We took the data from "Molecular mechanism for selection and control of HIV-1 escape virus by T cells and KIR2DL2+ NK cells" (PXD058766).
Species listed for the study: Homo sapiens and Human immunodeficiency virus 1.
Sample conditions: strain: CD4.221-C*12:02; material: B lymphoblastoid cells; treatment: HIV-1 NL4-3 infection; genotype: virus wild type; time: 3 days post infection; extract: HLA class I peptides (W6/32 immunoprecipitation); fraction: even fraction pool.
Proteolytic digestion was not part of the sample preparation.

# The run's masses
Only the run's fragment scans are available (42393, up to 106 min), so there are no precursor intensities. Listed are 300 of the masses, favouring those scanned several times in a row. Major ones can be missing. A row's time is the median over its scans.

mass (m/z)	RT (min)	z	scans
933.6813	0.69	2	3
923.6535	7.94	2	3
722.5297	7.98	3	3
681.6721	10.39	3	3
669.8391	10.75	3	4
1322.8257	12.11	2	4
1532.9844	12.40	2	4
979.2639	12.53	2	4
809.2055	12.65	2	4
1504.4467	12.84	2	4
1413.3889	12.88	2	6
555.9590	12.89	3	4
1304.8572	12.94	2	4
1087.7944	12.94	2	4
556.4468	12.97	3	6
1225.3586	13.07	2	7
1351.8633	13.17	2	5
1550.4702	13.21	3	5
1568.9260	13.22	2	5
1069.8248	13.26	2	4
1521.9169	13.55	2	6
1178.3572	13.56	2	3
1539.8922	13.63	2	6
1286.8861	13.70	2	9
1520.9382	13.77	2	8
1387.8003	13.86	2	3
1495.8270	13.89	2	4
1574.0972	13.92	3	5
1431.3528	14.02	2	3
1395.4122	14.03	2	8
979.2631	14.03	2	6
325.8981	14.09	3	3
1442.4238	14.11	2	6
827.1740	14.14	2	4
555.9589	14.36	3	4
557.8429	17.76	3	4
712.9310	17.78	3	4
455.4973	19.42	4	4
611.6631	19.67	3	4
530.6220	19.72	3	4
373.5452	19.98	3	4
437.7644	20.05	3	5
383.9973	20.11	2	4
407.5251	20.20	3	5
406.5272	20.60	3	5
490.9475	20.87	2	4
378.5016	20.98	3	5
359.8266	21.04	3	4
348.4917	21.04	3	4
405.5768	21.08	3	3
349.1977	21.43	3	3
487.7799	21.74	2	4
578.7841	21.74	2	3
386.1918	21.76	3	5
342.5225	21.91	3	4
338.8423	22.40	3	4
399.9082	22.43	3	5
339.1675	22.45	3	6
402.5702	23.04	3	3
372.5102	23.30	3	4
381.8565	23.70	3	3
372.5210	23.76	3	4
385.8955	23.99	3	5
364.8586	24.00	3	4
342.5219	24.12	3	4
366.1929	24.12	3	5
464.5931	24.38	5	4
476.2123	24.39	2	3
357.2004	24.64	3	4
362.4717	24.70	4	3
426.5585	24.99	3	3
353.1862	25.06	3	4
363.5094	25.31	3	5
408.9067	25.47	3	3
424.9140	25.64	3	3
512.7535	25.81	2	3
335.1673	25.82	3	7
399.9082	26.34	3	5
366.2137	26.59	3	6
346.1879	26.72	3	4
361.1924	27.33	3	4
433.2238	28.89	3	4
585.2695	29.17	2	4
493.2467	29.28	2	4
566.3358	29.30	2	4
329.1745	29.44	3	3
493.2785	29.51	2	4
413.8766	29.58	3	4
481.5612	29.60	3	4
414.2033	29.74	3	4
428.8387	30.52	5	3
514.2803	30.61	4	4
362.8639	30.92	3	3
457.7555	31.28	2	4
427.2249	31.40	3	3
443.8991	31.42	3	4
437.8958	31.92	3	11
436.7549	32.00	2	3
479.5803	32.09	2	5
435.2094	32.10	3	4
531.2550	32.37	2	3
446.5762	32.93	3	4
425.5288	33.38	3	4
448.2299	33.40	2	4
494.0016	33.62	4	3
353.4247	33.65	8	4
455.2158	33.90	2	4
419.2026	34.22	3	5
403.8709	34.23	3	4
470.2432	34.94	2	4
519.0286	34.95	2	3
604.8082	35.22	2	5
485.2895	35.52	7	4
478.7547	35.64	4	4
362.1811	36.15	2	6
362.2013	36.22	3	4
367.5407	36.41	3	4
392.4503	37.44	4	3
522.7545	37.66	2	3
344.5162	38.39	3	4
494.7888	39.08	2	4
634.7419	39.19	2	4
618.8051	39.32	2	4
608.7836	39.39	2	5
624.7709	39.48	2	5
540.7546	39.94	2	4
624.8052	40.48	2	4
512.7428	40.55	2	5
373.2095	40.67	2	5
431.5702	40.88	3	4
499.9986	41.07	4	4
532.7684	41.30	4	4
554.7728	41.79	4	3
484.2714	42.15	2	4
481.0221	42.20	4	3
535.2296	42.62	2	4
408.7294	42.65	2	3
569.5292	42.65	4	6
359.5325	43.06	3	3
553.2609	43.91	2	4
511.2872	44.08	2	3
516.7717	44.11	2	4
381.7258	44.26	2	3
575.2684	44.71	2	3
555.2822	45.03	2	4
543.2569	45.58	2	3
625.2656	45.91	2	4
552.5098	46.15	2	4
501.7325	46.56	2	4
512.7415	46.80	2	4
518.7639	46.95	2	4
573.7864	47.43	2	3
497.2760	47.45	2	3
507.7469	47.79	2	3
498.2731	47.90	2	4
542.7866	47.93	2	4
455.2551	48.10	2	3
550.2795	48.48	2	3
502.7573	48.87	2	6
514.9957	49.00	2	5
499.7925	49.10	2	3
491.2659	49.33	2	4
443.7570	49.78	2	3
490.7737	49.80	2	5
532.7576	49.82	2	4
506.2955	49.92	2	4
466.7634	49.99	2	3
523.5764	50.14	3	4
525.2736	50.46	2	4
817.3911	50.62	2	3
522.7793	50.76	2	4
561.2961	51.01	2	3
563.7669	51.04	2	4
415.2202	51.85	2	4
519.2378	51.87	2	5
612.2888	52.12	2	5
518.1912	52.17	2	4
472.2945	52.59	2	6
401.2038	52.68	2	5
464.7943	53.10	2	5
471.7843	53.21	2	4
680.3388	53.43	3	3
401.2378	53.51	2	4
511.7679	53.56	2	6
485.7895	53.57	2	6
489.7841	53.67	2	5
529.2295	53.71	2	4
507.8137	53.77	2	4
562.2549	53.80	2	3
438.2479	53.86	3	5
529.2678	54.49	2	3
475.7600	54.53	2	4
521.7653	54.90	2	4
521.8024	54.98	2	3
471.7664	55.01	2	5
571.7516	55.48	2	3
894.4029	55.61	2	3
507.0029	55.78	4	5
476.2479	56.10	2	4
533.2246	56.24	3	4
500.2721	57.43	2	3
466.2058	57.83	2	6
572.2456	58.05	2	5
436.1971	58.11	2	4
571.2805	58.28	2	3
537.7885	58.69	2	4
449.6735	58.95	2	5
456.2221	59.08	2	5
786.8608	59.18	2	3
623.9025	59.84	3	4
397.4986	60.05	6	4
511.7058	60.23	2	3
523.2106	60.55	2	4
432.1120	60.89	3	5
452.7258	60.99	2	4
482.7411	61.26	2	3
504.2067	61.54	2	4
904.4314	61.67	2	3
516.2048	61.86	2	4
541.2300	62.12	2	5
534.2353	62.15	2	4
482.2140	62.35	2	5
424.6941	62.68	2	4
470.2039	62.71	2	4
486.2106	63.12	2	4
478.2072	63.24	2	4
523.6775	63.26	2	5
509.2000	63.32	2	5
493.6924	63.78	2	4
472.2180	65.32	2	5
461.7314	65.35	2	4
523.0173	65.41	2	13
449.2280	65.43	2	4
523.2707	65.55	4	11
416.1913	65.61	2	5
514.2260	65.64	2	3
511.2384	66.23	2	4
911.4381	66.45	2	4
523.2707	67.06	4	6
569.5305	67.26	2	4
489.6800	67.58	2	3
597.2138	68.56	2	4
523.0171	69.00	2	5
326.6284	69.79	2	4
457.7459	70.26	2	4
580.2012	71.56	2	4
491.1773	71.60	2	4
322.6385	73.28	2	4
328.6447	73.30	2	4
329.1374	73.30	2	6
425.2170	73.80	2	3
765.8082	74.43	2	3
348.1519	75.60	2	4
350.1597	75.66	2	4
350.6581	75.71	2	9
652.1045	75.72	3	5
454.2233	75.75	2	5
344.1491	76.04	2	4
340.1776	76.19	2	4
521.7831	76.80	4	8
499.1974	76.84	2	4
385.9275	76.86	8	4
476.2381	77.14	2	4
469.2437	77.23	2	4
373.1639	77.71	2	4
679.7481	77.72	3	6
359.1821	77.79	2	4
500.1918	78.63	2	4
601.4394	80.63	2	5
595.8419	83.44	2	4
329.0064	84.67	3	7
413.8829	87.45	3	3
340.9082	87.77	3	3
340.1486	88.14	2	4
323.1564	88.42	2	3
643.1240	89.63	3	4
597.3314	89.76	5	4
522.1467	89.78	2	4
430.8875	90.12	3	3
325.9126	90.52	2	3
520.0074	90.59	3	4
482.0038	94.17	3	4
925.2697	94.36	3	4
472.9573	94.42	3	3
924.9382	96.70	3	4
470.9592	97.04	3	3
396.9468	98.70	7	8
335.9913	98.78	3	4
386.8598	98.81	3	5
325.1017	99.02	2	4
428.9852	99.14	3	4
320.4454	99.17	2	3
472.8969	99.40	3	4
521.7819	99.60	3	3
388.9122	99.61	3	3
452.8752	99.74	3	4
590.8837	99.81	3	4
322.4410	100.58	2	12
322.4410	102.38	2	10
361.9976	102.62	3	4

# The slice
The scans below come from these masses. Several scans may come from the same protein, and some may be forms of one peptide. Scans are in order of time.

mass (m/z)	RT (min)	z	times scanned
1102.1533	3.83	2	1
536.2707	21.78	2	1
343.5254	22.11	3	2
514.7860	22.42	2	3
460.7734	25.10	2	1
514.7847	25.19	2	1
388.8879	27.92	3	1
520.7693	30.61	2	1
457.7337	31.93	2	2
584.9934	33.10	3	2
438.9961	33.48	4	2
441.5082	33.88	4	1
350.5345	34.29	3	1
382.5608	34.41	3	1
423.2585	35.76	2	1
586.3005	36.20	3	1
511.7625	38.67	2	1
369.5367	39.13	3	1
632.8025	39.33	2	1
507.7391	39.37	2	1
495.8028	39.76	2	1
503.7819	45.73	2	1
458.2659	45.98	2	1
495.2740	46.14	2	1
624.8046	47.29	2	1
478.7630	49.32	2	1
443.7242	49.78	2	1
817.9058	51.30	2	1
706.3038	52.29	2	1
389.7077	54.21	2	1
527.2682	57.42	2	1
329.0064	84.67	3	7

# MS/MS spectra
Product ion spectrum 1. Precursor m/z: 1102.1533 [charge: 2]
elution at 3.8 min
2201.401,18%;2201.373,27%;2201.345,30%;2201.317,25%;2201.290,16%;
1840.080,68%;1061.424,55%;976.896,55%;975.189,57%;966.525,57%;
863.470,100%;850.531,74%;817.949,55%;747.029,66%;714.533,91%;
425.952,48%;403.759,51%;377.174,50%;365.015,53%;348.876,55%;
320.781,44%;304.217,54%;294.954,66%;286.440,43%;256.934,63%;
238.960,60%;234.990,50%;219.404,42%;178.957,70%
Explained peaks: none made
Peptide matches: no confident match

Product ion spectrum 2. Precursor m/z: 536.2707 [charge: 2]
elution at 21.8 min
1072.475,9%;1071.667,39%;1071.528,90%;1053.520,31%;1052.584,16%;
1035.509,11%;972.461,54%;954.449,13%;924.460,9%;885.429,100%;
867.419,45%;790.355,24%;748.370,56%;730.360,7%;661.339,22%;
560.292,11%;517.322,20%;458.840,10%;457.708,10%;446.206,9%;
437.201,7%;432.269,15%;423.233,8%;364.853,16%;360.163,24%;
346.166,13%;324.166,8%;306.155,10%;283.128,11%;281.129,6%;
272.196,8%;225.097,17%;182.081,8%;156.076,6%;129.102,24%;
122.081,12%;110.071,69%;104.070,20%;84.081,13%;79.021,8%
Explained peaks:
m/z 423.23: y3 +RTF
m/z 560.29: y4 +H
m/z 661.34: y5 +T
m/z 748.37: y6 +S
m/z 885.43: y7 +H
m/z 972.46: y8 +S
m/z 324.17: b3 +VSH
m/z 730.36: y6-H2O
m/z 867.42: y7-H2O
m/z 954.45: y8-H2O
m/z 306.16: b3-H2O
m/z 1071.53: parent
m/z 225.10: internal-SH
m/z 110.07: immonium H
Peptide matches: {"VSHSTHRTF": "99%"}

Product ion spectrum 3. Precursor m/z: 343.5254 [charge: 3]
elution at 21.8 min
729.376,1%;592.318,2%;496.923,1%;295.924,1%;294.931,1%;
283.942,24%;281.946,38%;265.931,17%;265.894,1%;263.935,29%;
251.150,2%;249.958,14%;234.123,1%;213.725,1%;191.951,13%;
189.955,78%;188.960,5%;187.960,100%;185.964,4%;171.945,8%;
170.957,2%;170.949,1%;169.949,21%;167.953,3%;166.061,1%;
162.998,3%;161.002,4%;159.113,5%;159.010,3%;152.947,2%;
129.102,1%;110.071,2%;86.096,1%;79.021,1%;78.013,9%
Explained peaks:
m/z 592.32: y5
m/z 729.38: y6 +H
m/z 159.11: a2
m/z 86.10: immonium L/I
m/z 110.07: immonium H
Peptide matches: {"SVIHPKNPH": "55%"}

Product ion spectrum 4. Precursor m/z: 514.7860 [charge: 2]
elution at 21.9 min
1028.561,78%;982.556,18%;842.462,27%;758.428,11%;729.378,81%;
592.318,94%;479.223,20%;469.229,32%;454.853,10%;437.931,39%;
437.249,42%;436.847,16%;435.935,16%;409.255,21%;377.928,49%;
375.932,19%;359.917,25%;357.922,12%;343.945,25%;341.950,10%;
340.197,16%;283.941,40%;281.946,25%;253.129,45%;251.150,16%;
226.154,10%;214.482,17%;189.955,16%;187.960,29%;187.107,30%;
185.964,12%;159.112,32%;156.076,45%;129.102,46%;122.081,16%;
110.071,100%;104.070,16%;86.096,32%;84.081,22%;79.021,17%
Explained peaks:
m/z 156.08: y1 +H
m/z 253.13: y2 +P
m/z 592.32: y5 +PKN
m/z 729.38: y6 +H
m/z 842.46: y7 +I
m/z 187.11: b2 +SV
m/z 437.25: b4 +IH
m/z 758.43: b7-H2O
m/z 159.11: a2
m/z 409.26: a4
m/z 1028.56: parent
m/z 226.15: internal-PK
m/z 251.15: internal-IH
m/z 340.20: internal-PKN
m/z 84.08: immonium K-NH3
m/z 86.10: immonium L/I
m/z 110.07: immonium H
Peptide matches: {"SVIHPKNPH": "99%"}

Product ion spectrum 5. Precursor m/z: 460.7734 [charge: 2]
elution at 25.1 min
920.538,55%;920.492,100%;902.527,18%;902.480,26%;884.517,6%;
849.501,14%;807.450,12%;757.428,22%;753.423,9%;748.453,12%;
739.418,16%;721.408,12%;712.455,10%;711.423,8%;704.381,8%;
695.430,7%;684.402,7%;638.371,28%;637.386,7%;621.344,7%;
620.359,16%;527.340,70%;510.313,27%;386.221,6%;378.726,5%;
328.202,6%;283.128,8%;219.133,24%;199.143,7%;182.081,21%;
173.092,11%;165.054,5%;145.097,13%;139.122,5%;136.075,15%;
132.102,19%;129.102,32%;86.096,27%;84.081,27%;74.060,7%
Explained peaks:
m/z 132.10: y1 +L
m/z 219.13: y2 +S
m/z 620.36: y6
m/z 748.45: y7 +K
m/z 849.50: y8 +T
m/z 173.09: b2 +AT
m/z 684.40: b7-H2O
m/z 386.22: b8-H2O^2+
m/z 145.10: a2
m/z 920.54: parent
m/z 74.06: immonium T
m/z 84.08: immonium K-NH3
m/z 86.10: immonium L/I
Peptide matches: {"ATKKATTSL": "99%"}

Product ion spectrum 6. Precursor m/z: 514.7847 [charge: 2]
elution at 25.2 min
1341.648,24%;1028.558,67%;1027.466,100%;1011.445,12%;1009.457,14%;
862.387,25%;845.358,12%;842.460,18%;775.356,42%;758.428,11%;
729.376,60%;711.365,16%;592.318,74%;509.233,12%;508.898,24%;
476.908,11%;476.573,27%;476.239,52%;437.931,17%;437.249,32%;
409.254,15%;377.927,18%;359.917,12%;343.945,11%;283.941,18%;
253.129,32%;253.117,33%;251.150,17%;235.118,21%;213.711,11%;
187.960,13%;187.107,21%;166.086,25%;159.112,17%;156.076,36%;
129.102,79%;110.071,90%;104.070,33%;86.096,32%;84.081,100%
The same precursor as scan 4, but 3 min later. The peaks in common include scan 4's b2, b4, y1, y2, y5, y6 and y7.
Explained peaks:
m/z 156.08: y1 +H
m/z 253.13: y2 +P
m/z 592.32: y5 +PKN
m/z 729.38: y6 +H
m/z 842.46: y7 +I
m/z 187.11: b2 +SV
m/z 437.25: b4 +IH
m/z 235.12: y2-H2O
m/z 758.43: b7-H2O
m/z 159.11: a2
m/z 409.25: a4
m/z 1028.56: parent
m/z 84.08: immonium K-NH3
m/z 86.10: immonium L/I
m/z 110.07: immonium H
Peptide matches: {"SVIHPKNPH": "99%"}

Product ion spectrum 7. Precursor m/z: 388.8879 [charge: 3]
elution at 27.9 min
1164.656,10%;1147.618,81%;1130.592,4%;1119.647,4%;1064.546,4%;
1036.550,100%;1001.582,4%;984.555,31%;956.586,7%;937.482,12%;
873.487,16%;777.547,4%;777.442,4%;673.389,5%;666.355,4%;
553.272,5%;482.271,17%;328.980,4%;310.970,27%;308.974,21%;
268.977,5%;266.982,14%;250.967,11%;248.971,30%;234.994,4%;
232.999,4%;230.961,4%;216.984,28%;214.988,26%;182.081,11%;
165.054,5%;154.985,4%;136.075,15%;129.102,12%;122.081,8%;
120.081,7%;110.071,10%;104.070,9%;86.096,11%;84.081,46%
Explained peaks:
m/z 182.08: y1 +Y
m/z 553.27: y4 +NRT
m/z 666.36: y5 +I
m/z 937.48: y7 +RD
m/z 1036.55: y8 +V
m/z 482.27: b4-NH3
m/z 84.08: immonium K-NH3
m/z 86.10: immonium L/I
m/z 136.08: immonium Y
Peptide matches: {"KVRDINRTY": "99%"}

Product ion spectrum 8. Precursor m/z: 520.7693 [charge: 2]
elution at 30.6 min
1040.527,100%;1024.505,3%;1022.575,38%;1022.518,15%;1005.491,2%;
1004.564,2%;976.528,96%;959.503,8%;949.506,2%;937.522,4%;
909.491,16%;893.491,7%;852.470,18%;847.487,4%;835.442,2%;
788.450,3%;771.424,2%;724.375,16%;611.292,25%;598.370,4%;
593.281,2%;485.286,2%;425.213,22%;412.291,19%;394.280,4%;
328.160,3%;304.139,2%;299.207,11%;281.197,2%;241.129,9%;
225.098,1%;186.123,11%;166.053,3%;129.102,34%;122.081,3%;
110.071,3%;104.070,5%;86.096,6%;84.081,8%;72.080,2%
Explained peaks:
m/z 166.05: y1 +M(+15.99)
m/z 788.45: b7
m/z 771.42: b7-NH3
m/z 1040.53: parent
m/z 72.08: immonium V
Peptide matches: {"RAFGVTRSM(+15.99)": "55%"}

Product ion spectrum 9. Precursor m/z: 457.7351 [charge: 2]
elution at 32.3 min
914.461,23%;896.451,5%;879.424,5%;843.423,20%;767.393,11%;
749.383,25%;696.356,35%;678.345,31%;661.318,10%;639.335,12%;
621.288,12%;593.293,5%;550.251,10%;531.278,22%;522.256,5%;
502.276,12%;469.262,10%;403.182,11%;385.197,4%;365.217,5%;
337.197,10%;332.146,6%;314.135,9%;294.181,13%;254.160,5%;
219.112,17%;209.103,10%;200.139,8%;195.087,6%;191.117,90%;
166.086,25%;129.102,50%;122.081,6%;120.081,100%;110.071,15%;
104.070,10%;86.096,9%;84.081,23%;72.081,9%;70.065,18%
Explained peaks:
m/z 166.09: y1 +F
m/z 294.18: y2 +K
m/z 365.22: y3 +A
m/z 502.28: y4 +H
m/z 639.34: y5 +H
m/z 696.36: y6 +G
m/z 843.42: y7 +F
m/z 219.11: b2 +AF
m/z 550.25: b5 +GHH
m/z 621.29: b6 +A
m/z 749.38: b7 +K
m/z 191.12: a2
m/z 522.26: a5
m/z 593.29: a6
m/z 914.46: parent
m/z 195.09: internal-GH
m/z 200.14: internal-AK
m/z 209.10: internal-HA
m/z 332.15: internal-GHH
m/z 337.20: internal-HAK
m/z 403.18: internal-GHHA
m/z 84.08: immonium K-NH3
m/z 110.07: immonium H
m/z 120.08: immonium F
Peptide matches: {"AFGHHAKF": "99%"}

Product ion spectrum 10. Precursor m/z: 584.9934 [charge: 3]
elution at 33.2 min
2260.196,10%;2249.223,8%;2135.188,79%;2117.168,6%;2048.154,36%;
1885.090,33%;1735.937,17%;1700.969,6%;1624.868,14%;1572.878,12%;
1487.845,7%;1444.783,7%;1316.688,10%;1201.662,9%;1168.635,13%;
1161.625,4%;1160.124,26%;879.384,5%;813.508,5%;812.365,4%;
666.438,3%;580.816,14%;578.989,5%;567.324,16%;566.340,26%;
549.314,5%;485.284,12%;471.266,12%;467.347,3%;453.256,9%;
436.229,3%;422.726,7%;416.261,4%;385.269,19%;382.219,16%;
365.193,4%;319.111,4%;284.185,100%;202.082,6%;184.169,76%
Explained peaks:
m/z 666.44: y5
m/z 813.51: y6 +F
m/z 812.37: b7
m/z 578.99: parent-H2O^3+
Peptide matches: {"RGYYNGTKFHRIIK": "60%"}

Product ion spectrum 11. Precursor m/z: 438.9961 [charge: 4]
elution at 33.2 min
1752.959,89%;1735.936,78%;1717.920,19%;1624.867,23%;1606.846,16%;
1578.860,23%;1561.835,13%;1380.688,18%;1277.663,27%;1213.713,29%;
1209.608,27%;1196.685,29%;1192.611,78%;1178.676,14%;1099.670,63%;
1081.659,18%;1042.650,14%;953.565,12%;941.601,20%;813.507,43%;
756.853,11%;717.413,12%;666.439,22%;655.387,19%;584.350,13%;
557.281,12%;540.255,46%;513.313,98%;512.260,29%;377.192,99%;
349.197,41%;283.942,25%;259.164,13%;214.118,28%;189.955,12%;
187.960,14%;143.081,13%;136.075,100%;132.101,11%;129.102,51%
Explained peaks:
m/z 666.44: y5
m/z 813.51: y6 +F
m/z 941.60: y7 +K
m/z 1042.65: y8 +T
m/z 1099.67: y9 +G
m/z 1213.71: y10 +N
m/z 377.19: b3 +RGY
m/z 540.26: b4 +Y
m/z 1380.69: b11
m/z 1606.85: b13 +II
m/z 129.10: y1-H2O
m/z 513.31: y8-NH3^2+
m/z 1081.66: y9-H2O
m/z 1196.69: y10-NH3
m/z 1578.86: y13-H2O
m/z 349.20: a3
m/z 512.26: a4
m/z 1752.96: parent
m/z 136.08: immonium Y
Peptide matches: {"RGYYNGTKFHRIIK": "99%"}

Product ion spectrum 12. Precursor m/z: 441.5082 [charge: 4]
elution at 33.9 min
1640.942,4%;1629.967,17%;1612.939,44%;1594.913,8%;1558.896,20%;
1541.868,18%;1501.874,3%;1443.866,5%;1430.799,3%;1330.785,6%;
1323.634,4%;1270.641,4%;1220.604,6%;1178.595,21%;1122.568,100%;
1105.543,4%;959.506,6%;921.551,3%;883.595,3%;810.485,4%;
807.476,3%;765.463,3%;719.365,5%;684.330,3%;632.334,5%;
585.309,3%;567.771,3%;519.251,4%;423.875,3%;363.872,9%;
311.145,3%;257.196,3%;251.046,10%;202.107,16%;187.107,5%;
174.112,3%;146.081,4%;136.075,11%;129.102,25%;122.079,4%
Explained peaks:
m/z 257.20: b2 +KK
m/z 129.10: b2^2+
m/z 810.49: b6
m/z 1330.79: b10
m/z 1443.87: b11 +I
m/z 1558.90: b12 +D
m/z 187.11: y2-H2O
m/z 921.55: b7-NH3
m/z 1541.87: b12-NH3
m/z 1640.94: b13-NH3
m/z 136.08: immonium Y
Peptide matches: {"KKKYYVKTYKIDVS": "90%"}

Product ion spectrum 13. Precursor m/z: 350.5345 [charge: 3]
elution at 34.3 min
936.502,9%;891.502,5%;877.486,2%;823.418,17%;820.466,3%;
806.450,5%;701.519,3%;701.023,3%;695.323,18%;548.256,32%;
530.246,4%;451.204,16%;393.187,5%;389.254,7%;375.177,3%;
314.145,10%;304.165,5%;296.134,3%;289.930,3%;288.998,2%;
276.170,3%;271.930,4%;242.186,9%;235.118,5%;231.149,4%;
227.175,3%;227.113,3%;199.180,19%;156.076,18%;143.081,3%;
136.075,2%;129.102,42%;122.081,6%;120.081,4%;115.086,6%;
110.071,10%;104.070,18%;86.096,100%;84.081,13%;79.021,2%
Explained peaks:
m/z 156.08: y1 +H
m/z 227.11: y2 +A
m/z 314.15: y3 +S
m/z 451.20: y4 +H
m/z 548.26: y5 +P
m/z 695.32: y6 +F
m/z 823.42: y7 +K
m/z 936.50: y8 +L
m/z 227.18: b2 +IL
m/z 296.13: y3-H2O
m/z 530.25: y5-H2O
m/z 806.45: b7-NH3
m/z 877.49: b8-NH3
m/z 199.18: a2
m/z 235.12: internal-PH
m/z 242.19: internal-LK
m/z 276.17: internal-KF
m/z 389.25: internal-LKF
m/z 393.19: internal-PHSA
m/z 84.08: immonium K-NH3
m/z 86.10: immonium L/I
m/z 110.07: immonium H
m/z 120.08: immonium F
Peptide matches: {"ILKFPHSAH": "99%"}

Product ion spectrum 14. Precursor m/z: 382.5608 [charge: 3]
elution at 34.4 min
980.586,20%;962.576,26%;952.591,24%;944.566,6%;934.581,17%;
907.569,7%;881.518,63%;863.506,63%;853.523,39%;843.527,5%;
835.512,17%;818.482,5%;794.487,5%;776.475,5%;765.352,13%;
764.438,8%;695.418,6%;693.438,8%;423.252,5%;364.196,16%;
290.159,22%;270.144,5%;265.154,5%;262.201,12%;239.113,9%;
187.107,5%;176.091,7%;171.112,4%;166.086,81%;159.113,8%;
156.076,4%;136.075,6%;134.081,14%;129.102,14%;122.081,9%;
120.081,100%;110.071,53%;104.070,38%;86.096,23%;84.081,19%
Explained peaks:
m/z 166.09: y1 +F
m/z 265.15: y2 +V
m/z 239.11: b2 +HT
m/z 695.42: b6
m/z 881.52: b8 +SV
m/z 980.59: b9 +V
m/z 764.44: b7-H2O
m/z 863.51: b8-H2O
m/z 962.58: b9-H2O
m/z 853.52: a8
m/z 952.59: a9
m/z 159.11: internal-SV-CO
m/z 187.11: internal-SV
m/z 84.08: immonium K-NH3
m/z 110.07: immonium H
m/z 120.08: immonium F
Peptide matches: {"HTKKVTSVVF": "90%"}

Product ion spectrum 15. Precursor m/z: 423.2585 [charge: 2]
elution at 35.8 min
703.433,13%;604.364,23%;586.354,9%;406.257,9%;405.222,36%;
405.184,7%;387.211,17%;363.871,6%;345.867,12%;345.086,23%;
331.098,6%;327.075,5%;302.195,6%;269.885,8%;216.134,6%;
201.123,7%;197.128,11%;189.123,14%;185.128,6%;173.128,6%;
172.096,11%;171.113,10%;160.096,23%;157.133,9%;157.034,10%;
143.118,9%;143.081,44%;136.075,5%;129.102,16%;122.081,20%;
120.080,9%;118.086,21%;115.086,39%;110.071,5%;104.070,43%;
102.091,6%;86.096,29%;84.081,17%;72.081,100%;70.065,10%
Explained peaks:
m/z 118.09: y1 +V
m/z 189.12: y2 +A
m/z 604.36: y6
m/z 703.43: y7 +V
m/z 143.08: b2 +AA
m/z 171.11: y2-H2O
m/z 586.35: y6-H2O
m/z 115.09: a2
m/z 72.08: immonium V
m/z 84.08: immonium K-NH3
Peptide matches: {"AAVSKTVAV": "85%"}

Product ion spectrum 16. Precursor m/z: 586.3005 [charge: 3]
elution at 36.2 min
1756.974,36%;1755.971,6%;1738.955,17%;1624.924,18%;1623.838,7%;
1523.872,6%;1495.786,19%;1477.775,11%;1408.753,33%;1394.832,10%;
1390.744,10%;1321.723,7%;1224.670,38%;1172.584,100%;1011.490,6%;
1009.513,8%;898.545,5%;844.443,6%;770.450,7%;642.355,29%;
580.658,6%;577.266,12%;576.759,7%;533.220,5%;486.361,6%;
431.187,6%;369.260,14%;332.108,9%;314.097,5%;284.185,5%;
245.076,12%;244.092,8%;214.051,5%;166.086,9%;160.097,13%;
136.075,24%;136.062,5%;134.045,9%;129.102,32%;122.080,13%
Explained peaks:
m/z 134.05: y1 +D
m/z 533.22: y5
m/z 642.36: b6
m/z 770.45: b7 +K
m/z 898.55: b8 +K
m/z 1224.67: b10 +YY
m/z 1321.72: b11 +P
m/z 1408.75: b12 +S
m/z 1495.79: b13 +S
m/z 1623.84: b14 +Q
m/z 244.09: y2-H2O
m/z 245.08: y2-NH3
m/z 332.11: y3-NH3
m/z 1390.74: b12-H2O
m/z 1477.78: b13-H2O
m/z 369.26: internal-VRI
m/z 136.08: immonium Y
Peptide matches: {"SVRIADKKYYPSSQD": "99%"}

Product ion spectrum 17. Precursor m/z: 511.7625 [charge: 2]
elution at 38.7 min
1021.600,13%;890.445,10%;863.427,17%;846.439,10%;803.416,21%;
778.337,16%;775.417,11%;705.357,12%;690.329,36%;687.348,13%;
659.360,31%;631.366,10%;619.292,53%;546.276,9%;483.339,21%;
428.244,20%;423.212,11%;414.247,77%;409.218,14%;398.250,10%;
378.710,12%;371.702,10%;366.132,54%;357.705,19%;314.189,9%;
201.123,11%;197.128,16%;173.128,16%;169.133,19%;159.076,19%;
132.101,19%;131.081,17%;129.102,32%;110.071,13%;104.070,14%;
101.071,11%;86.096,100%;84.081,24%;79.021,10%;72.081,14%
Explained peaks:
m/z 132.10: y1 +L
m/z 159.08: b2 +SA
m/z 778.34: b7
m/z 846.44: y7-H2O
m/z 131.08: a2
m/z 84.08: immonium K-NH3
m/z 86.10: immonium L/I
m/z 101.07: immonium Q
Peptide matches: {"SAQEKM(+15.99)SIL": "90%"}

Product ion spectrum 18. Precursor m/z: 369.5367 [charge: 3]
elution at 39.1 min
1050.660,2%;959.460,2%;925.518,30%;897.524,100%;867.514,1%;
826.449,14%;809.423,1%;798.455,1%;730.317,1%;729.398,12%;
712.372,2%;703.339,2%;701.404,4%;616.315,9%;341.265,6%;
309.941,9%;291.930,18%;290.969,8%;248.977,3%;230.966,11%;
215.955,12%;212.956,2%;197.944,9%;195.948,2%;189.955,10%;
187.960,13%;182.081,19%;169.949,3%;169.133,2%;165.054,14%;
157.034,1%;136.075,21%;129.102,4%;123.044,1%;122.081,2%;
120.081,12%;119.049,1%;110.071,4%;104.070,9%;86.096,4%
Explained peaks:
m/z 182.08: y1 +Y
m/z 616.32: b5
m/z 729.40: b6 +I
m/z 826.45: b7 +P
m/z 925.52: b8 +V
m/z 712.37: b6-NH3
m/z 809.42: b7-NH3
m/z 701.40: a6
m/z 798.46: a7
m/z 897.52: a8
m/z 86.10: immonium L/I
m/z 136.08: immonium Y
Peptide matches: {"STRDRIPVY": "98%"}

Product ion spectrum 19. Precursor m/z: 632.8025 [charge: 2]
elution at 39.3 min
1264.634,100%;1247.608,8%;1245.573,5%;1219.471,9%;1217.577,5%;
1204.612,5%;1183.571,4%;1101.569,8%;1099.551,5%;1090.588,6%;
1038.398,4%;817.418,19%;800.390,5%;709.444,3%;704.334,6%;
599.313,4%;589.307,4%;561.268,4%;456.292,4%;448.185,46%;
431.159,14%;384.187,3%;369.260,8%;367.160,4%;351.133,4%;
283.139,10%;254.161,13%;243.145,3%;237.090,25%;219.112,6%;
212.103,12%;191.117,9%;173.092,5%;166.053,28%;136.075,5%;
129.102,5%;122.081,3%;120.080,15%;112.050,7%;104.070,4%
Explained peaks:
m/z 166.05: y1 +M(+15.99)
m/z 237.09: y2 +A
m/z 351.13: y3 +N
m/z 448.19: y4 +P
m/z 561.27: y5 +L
m/z 219.11: b2 +FA
m/z 589.31: b5 +NKQ
m/z 704.33: b6 +D
m/z 817.42: b7 +L
m/z 1099.55: b10 +PNA
m/z 173.09: y2-CH4SO
m/z 384.19: y4-CH4SO
m/z 431.16: y4-NH3
m/z 800.39: b7-NH3
m/z 191.12: a2
m/z 212.10: internal-PN
m/z 243.15: internal-NK
m/z 283.14: internal-PNA
m/z 120.08: immonium F
Peptide matches: {"FANKQDLPNAM(+15.99)": "99%"}

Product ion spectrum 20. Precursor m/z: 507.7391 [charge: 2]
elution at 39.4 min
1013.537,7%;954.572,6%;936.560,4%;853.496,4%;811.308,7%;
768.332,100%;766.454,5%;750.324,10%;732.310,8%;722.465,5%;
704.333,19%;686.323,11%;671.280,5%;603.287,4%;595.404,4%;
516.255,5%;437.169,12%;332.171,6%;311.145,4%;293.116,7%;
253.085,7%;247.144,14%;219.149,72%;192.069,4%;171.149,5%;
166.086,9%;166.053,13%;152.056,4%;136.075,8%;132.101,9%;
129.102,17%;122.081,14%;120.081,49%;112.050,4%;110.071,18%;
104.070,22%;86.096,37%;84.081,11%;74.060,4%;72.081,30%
Explained peaks:
m/z 166.05: y1 +M(+15.99)
m/z 253.09: y2 +S
m/z 437.17: y4 +PS
m/z 671.28: y6 +PH
m/z 768.33: y7 +P
m/z 247.14: b2 +FV
m/z 704.33: y7-CH4SO
m/z 750.32: y7-H2O
m/z 219.15: a2
m/z 332.17: internal-PPH
m/z 516.26: internal-PPHPS
m/z 603.29: internal-PPHPSS
m/z 72.08: immonium V
m/z 110.07: immonium H
m/z 120.08: immonium F
Peptide matches: {"FVPPHPSSM(+15.99)": "99%"}

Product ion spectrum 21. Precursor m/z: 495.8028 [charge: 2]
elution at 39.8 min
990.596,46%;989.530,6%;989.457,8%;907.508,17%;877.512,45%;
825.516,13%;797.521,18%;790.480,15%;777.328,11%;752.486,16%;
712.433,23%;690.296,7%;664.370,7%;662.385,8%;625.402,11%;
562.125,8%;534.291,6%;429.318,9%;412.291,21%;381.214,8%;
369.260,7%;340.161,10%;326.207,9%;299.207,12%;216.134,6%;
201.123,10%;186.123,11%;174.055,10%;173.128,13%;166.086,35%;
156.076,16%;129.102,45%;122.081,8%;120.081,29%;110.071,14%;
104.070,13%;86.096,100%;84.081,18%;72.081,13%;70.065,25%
Explained peaks:
m/z 166.09: y1 +F
m/z 534.29: y5
m/z 662.39: y6 +K
m/z 790.48: y7 +K
m/z 877.51: y8 +S
m/z 201.12: b2 +IS
m/z 712.43: b7
m/z 825.52: b8 +L
m/z 173.13: a2
m/z 797.52: a8
m/z 990.60: parent
m/z 216.13: internal-SK
m/z 70.07: immonium P
m/z 84.08: immonium K-NH3
m/z 86.10: immonium L/I
m/z 120.08: immonium F
Peptide matches: {"ISKKPTGLF": "99%"}

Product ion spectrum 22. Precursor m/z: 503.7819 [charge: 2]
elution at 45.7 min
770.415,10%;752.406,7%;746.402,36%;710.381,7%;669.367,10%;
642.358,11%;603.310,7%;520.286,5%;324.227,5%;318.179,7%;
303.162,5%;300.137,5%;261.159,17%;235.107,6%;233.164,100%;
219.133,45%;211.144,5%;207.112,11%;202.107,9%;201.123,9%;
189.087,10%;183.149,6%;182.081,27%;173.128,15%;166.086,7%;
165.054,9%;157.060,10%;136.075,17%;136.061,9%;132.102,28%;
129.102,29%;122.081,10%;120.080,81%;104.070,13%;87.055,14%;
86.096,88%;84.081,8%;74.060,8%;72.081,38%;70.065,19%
Explained peaks:
m/z 132.10: y1 +L
m/z 219.13: y2 +S
m/z 746.40: y7
m/z 261.16: b2 +FI
m/z 201.12: y2-H2O
m/z 669.37: b6-H2O
m/z 770.42: b7-H2O
m/z 233.16: a2
m/z 189.09: internal-ST
m/z 70.07: immonium P
m/z 74.06: immonium T
m/z 84.08: immonium K-NH3
m/z 86.10: immonium L/I
m/z 87.06: immonium N
m/z 120.08: immonium F
Peptide matches: {"FIKNPSTSL": "90%"}

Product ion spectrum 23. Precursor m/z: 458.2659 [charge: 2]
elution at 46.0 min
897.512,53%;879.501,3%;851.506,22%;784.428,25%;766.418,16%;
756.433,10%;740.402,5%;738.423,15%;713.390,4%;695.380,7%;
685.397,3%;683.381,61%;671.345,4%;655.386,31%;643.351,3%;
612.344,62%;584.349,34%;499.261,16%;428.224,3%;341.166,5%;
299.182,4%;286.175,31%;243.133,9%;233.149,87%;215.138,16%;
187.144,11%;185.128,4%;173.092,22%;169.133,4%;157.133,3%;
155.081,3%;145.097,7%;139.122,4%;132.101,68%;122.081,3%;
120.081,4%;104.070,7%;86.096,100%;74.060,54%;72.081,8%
Explained peaks:
m/z 132.10: y1 +L
m/z 233.15: y2 +T
m/z 299.18: b3 +AAR
m/z 428.22: b4 +E
m/z 499.26: b5 +A
m/z 612.34: b6 +L
m/z 683.38: b7 +A
m/z 784.43: b8 +T
m/z 215.14: y2-H2O
m/z 286.18: y3-H2O
m/z 766.42: b8-H2O
m/z 584.35: a6
m/z 655.39: a7
m/z 756.43: a8
m/z 145.10: internal-AT-CO
m/z 155.08: internal-AT-H2O
m/z 157.13: internal-AL-CO
m/z 173.09: internal-AT
m/z 185.13: internal-AL
m/z 74.06: immonium T
m/z 86.10: immonium L/I
Peptide matches: {"AAREALATL": "99%"}

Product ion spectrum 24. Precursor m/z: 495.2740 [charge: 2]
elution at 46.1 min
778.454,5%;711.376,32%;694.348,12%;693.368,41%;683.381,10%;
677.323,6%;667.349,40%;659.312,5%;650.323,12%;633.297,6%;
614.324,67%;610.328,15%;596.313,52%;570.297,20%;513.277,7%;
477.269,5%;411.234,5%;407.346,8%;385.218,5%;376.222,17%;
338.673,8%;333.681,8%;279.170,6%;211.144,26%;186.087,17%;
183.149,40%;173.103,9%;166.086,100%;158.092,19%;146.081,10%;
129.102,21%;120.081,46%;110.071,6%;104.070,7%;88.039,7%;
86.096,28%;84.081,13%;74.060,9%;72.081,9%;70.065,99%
Explained peaks:
m/z 166.09: y1 +F
m/z 279.17: y2 +I
m/z 376.22: y3 +P
m/z 477.27: y4 +T
m/z 186.09: b2 +NA
m/z 385.22: b4 +KA
m/z 513.28: b5 +Q
m/z 614.32: b6 +T
m/z 711.38: b7 +P
m/z 596.31: b6-H2O
m/z 693.37: b7-H2O
m/z 694.35: b7-NH3
m/z 158.09: a2
m/z 683.38: a7
m/z 183.15: internal-PI-CO
m/z 211.14: internal-PI
m/z 70.07: immonium P
m/z 74.06: immonium T
m/z 84.08: immonium K-NH3
m/z 86.10: immonium L/I
m/z 120.08: immonium F
Peptide matches: {"NAKAQTPIF": "99%"}

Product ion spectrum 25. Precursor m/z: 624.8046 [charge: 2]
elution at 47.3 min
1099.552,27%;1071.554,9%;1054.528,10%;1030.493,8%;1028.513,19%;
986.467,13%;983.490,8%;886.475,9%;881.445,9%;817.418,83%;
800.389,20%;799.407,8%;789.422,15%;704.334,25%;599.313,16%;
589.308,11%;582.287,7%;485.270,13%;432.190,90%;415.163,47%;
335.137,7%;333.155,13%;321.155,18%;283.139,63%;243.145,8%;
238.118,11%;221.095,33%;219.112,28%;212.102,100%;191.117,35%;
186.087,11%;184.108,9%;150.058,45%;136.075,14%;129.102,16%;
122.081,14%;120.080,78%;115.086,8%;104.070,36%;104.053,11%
Compared with scan 19, this peptide measures about 16.00 Da lighter. Recurring here: that scan's b2, b5, b6, b7 and b10. Shifted by that mass: scan 19's y1 to 150.06, y2 to 221.10, y3 to 335.14, y4 to 432.19.
Explained peaks:
m/z 150.06: y1 +M
m/z 221.10: y2 +A
m/z 335.14: y3 +N
m/z 432.19: y4 +P
m/z 1030.49: y9
m/z 219.11: b2 +FA
m/z 333.16: b3 +N
m/z 589.31: b5 +KQ
m/z 704.33: b6 +D
m/z 817.42: b7 +L
m/z 1028.51: b9 +PN
m/z 1099.55: b10 +A
m/z 415.16: y4-NH3
m/z 799.41: b7-H2O
m/z 800.39: b7-NH3
m/z 191.12: a2
m/z 789.42: a7
m/z 1071.55: a10
m/z 184.11: internal-PN-CO
m/z 186.09: internal-AN
m/z 212.10: internal-PN
m/z 243.15: internal-NK
m/z 283.14: internal-PNA
m/z 485.27: internal-KQDL
m/z 104.05: immonium M
m/z 120.08: immonium F
Peptide matches: {"FANKQDLPNAM": "99%"}

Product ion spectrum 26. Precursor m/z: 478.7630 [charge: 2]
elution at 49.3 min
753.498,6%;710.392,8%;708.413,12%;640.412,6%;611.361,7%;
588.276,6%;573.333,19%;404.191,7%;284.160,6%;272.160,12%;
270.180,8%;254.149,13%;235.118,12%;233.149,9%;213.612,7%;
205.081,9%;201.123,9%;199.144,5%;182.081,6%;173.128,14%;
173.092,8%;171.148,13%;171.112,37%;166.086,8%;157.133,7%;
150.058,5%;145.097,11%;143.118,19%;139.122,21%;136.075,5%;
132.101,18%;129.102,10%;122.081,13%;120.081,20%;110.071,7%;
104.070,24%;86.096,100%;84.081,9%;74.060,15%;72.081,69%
Explained peaks:
m/z 166.09: y1 +F
m/z 404.19: y3 +HT
m/z 588.28: y5 +SP
m/z 171.11: b2 +VA
m/z 270.18: b3 +V
m/z 143.12: a2
m/z 284.16: internal-VSP
m/z 72.08: immonium V
m/z 74.06: immonium T
m/z 110.07: immonium H
m/z 120.08: immonium F
Peptide matches: {"VAVVSPHTF": "98%"}

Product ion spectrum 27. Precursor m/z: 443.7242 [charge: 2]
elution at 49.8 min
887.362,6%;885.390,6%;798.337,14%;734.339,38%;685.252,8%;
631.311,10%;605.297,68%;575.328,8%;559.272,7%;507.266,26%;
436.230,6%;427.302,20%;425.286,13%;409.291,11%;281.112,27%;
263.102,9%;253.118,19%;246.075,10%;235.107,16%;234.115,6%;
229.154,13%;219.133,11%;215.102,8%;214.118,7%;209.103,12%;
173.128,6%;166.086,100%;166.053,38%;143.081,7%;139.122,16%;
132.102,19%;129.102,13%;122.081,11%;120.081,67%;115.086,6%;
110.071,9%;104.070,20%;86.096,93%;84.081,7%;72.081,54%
Explained peaks:
m/z 166.09: y1 +F
m/z 281.11: y2 +D
m/z 209.10: b2 +HA
m/z 436.23: b5 +AVG
m/z 507.27: b6 +A
m/z 263.10: y2-H2O
m/z 72.08: immonium V
m/z 110.07: immonium H
m/z 120.08: immonium F
Peptide matches: {"HAAVGAVDF": "99%"}

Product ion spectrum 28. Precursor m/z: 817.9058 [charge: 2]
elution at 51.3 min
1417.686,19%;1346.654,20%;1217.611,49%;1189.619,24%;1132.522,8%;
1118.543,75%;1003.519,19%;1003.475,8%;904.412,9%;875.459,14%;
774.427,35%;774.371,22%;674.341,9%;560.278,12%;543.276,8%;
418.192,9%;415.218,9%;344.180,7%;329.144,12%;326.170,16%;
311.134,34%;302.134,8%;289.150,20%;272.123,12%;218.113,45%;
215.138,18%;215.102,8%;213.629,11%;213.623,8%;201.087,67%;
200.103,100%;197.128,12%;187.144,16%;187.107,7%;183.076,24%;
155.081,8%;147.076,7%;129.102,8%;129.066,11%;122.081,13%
Explained peaks:
m/z 218.11: y2 +QA
m/z 289.15: y3 +A
m/z 418.19: y4 +E
m/z 215.14: b2 +LT
m/z 344.18: b3 +E
m/z 415.22: b4 +A
m/z 543.28: b5 +Q
m/z 875.46: b8 +KGF
m/z 1003.52: b9 +Q
m/z 1118.54: b10 +D
m/z 1217.61: b11 +V
m/z 1346.65: b12 +E
m/z 1417.69: b13 +A
m/z 200.10: y2-H2O
m/z 201.09: y2-NH3
m/z 272.12: y3-NH3
m/z 197.13: b2-H2O
m/z 326.17: b3-H2O
m/z 187.14: a2
m/z 1189.62: a11
m/z 187.11: internal-DV-CO
m/z 215.10: internal-DV
m/z 302.13: internal-TEA
m/z 311.13: internal-EAQ-H2O
m/z 329.14: internal-EAQ
Peptide matches: {"LTEAQKGFQDVEAQA": "99%"}

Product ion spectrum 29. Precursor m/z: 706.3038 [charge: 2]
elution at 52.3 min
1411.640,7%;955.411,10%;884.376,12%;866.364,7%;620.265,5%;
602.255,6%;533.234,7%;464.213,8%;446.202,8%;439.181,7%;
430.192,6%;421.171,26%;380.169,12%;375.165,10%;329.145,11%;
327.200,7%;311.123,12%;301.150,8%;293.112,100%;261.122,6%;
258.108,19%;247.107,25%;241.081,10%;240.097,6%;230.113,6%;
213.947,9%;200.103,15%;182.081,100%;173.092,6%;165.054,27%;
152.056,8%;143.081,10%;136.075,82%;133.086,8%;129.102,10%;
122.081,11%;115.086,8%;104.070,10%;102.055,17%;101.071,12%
Explained peaks:
m/z 182.08: y1 +Y
m/z 311.12: y2 +E
m/z 439.18: y3 +Q
m/z 143.08: b2 +AA
m/z 464.21: b5 +YGT
m/z 293.11: y2-H2O
m/z 421.17: y3-H2O
m/z 446.20: b5-H2O
m/z 533.23: b6-H2O
m/z 620.27: b7-H2O
m/z 884.38: b9-H2O
m/z 955.41: b10-H2O
m/z 115.09: a2
m/z 173.09: internal-TA
m/z 200.10: internal-AQ
m/z 230.11: internal-QE-CO
m/z 240.10: internal-QE-H2O
m/z 258.11: internal-QE
m/z 301.15: internal-TAQ
m/z 329.15: internal-AQE
m/z 430.19: internal-TAQE
m/z 101.07: immonium Q
m/z 102.06: immonium E
m/z 136.08: immonium Y
Peptide matches: {"AAYGTSSYTAQEY": "90%"}

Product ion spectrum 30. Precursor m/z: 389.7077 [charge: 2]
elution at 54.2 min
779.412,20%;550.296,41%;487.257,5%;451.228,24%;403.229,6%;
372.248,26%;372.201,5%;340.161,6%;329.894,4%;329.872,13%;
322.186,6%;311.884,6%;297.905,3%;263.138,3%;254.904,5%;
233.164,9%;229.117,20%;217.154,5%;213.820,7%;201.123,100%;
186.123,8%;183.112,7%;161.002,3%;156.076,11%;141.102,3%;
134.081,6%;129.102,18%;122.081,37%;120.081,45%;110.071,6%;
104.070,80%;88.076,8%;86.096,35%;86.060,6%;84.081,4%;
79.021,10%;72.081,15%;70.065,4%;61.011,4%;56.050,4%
Explained peaks: none made
Peptide matches: no confident match

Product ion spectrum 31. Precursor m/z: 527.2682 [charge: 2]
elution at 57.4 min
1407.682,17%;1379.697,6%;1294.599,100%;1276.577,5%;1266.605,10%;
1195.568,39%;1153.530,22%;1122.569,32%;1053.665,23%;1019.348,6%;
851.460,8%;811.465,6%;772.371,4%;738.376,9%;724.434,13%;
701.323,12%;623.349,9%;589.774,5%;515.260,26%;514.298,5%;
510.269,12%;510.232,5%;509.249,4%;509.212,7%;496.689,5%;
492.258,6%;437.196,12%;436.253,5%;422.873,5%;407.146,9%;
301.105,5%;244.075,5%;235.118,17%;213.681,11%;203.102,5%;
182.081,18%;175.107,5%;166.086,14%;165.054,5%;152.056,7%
Explained peaks: none made
Peptide matches: no peptide assigned

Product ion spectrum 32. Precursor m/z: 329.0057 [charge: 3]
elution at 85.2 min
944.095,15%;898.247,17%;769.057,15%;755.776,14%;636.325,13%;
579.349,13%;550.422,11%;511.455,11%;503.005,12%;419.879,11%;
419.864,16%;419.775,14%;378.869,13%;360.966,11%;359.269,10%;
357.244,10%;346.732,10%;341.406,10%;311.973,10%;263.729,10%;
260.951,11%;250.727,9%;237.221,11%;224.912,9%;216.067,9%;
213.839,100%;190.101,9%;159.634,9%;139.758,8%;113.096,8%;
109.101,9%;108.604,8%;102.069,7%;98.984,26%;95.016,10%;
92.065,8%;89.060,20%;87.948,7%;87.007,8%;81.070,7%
Explained peaks: none made
Peptide matches: no peptide assigned

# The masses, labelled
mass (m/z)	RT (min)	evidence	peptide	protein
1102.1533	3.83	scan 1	unlabelled	-
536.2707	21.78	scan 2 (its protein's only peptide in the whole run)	VSHSTHRTF	EIF3M (rests on one peptide)
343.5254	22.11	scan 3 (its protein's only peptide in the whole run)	SVIHPKNPH (uncertain)	CPOX, if the peptide is right (rests on one peptide)
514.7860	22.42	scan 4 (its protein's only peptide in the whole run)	SVIHPKNPH	CPOX (rests on one peptide)
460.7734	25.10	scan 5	ATKKATTSL	POLH
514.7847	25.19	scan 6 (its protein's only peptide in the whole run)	SVIHPKNPH	CPOX (rests on one peptide)
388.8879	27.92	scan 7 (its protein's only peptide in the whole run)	KVRDINRTY	KIF14 (rests on one peptide)
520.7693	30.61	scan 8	RAFGVTRSM(+15.99) (uncertain)	POLH, if the peptide is right
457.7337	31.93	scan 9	AFGHHAKF	PRPF19
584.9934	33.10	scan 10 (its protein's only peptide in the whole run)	RGYYNGTKFHRIIK (uncertain)	PPIL1, if the peptide is right (rests on one peptide)
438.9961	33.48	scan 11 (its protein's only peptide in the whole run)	RGYYNGTKFHRIIK	PPIL1 (rests on one peptide)
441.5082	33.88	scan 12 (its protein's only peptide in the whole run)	KKKYYVKTYKIDVS	NRP1 (rests on one peptide)
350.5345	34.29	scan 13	ILKFPHSAH	RPL14
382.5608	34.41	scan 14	HTKKVTSVVF	PRPF19
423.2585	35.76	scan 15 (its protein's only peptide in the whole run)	AAVSKTVAV	NFRKB (rests on one peptide)
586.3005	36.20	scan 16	SVRIADKKYYPSSQD	BST2
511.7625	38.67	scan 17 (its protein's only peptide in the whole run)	SAQEKM(+15.99)SIL	CNOT8 (rests on one peptide)
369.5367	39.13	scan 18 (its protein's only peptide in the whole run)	STRDRIPVY	ENDOD1 (rests on one peptide)
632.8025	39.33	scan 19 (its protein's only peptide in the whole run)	FANKQDLPNAM(+15.99)	ARF1 (or a close relative) (rests on one peptide)
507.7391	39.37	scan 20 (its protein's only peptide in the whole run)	FVPPHPSSM(+15.99)	FLI1 (rests on one peptide)
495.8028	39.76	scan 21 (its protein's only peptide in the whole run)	ISKKPTGLF	MYO9B (rests on one peptide)
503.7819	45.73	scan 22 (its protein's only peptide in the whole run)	FIKNPSTSL	HSD17B11 (rests on one peptide)
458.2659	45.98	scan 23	AAREALATL	PRPF19
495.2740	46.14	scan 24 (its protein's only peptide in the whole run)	NAKAQTPIF	HELQ (rests on one peptide)
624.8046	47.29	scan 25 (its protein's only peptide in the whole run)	FANKQDLPNAM	ARF1 (or a close relative) (rests on one peptide)
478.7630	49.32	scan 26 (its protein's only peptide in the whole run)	VAVVSPHTF	RASA2 (rests on one peptide)
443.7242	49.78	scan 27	HAAVGAVDF	DYNC1I2
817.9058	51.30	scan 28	LTEAQKGFQDVEAQA	BST2
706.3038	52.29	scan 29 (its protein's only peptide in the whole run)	AAYGTSSYTAQEY	DDX17 (rests on one peptide)
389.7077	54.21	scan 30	unlabelled	-
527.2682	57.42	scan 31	unlabelled	-
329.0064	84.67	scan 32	unlabelled	-

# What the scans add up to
- Scans 9, 14 and 23: 3 peptides of Pre-mRNA-processing factor 19 (PRPF19, Q9UMS4). These scans cover residues 126-134, 263-272 and 482-489 of its 504 residues.
- Scans 16 and 28: 2 peptides of Bone marrow stromal antigen 2 (BST2, Q10589). These scans cover residues 74-88 and 145-159 of its 180 residues.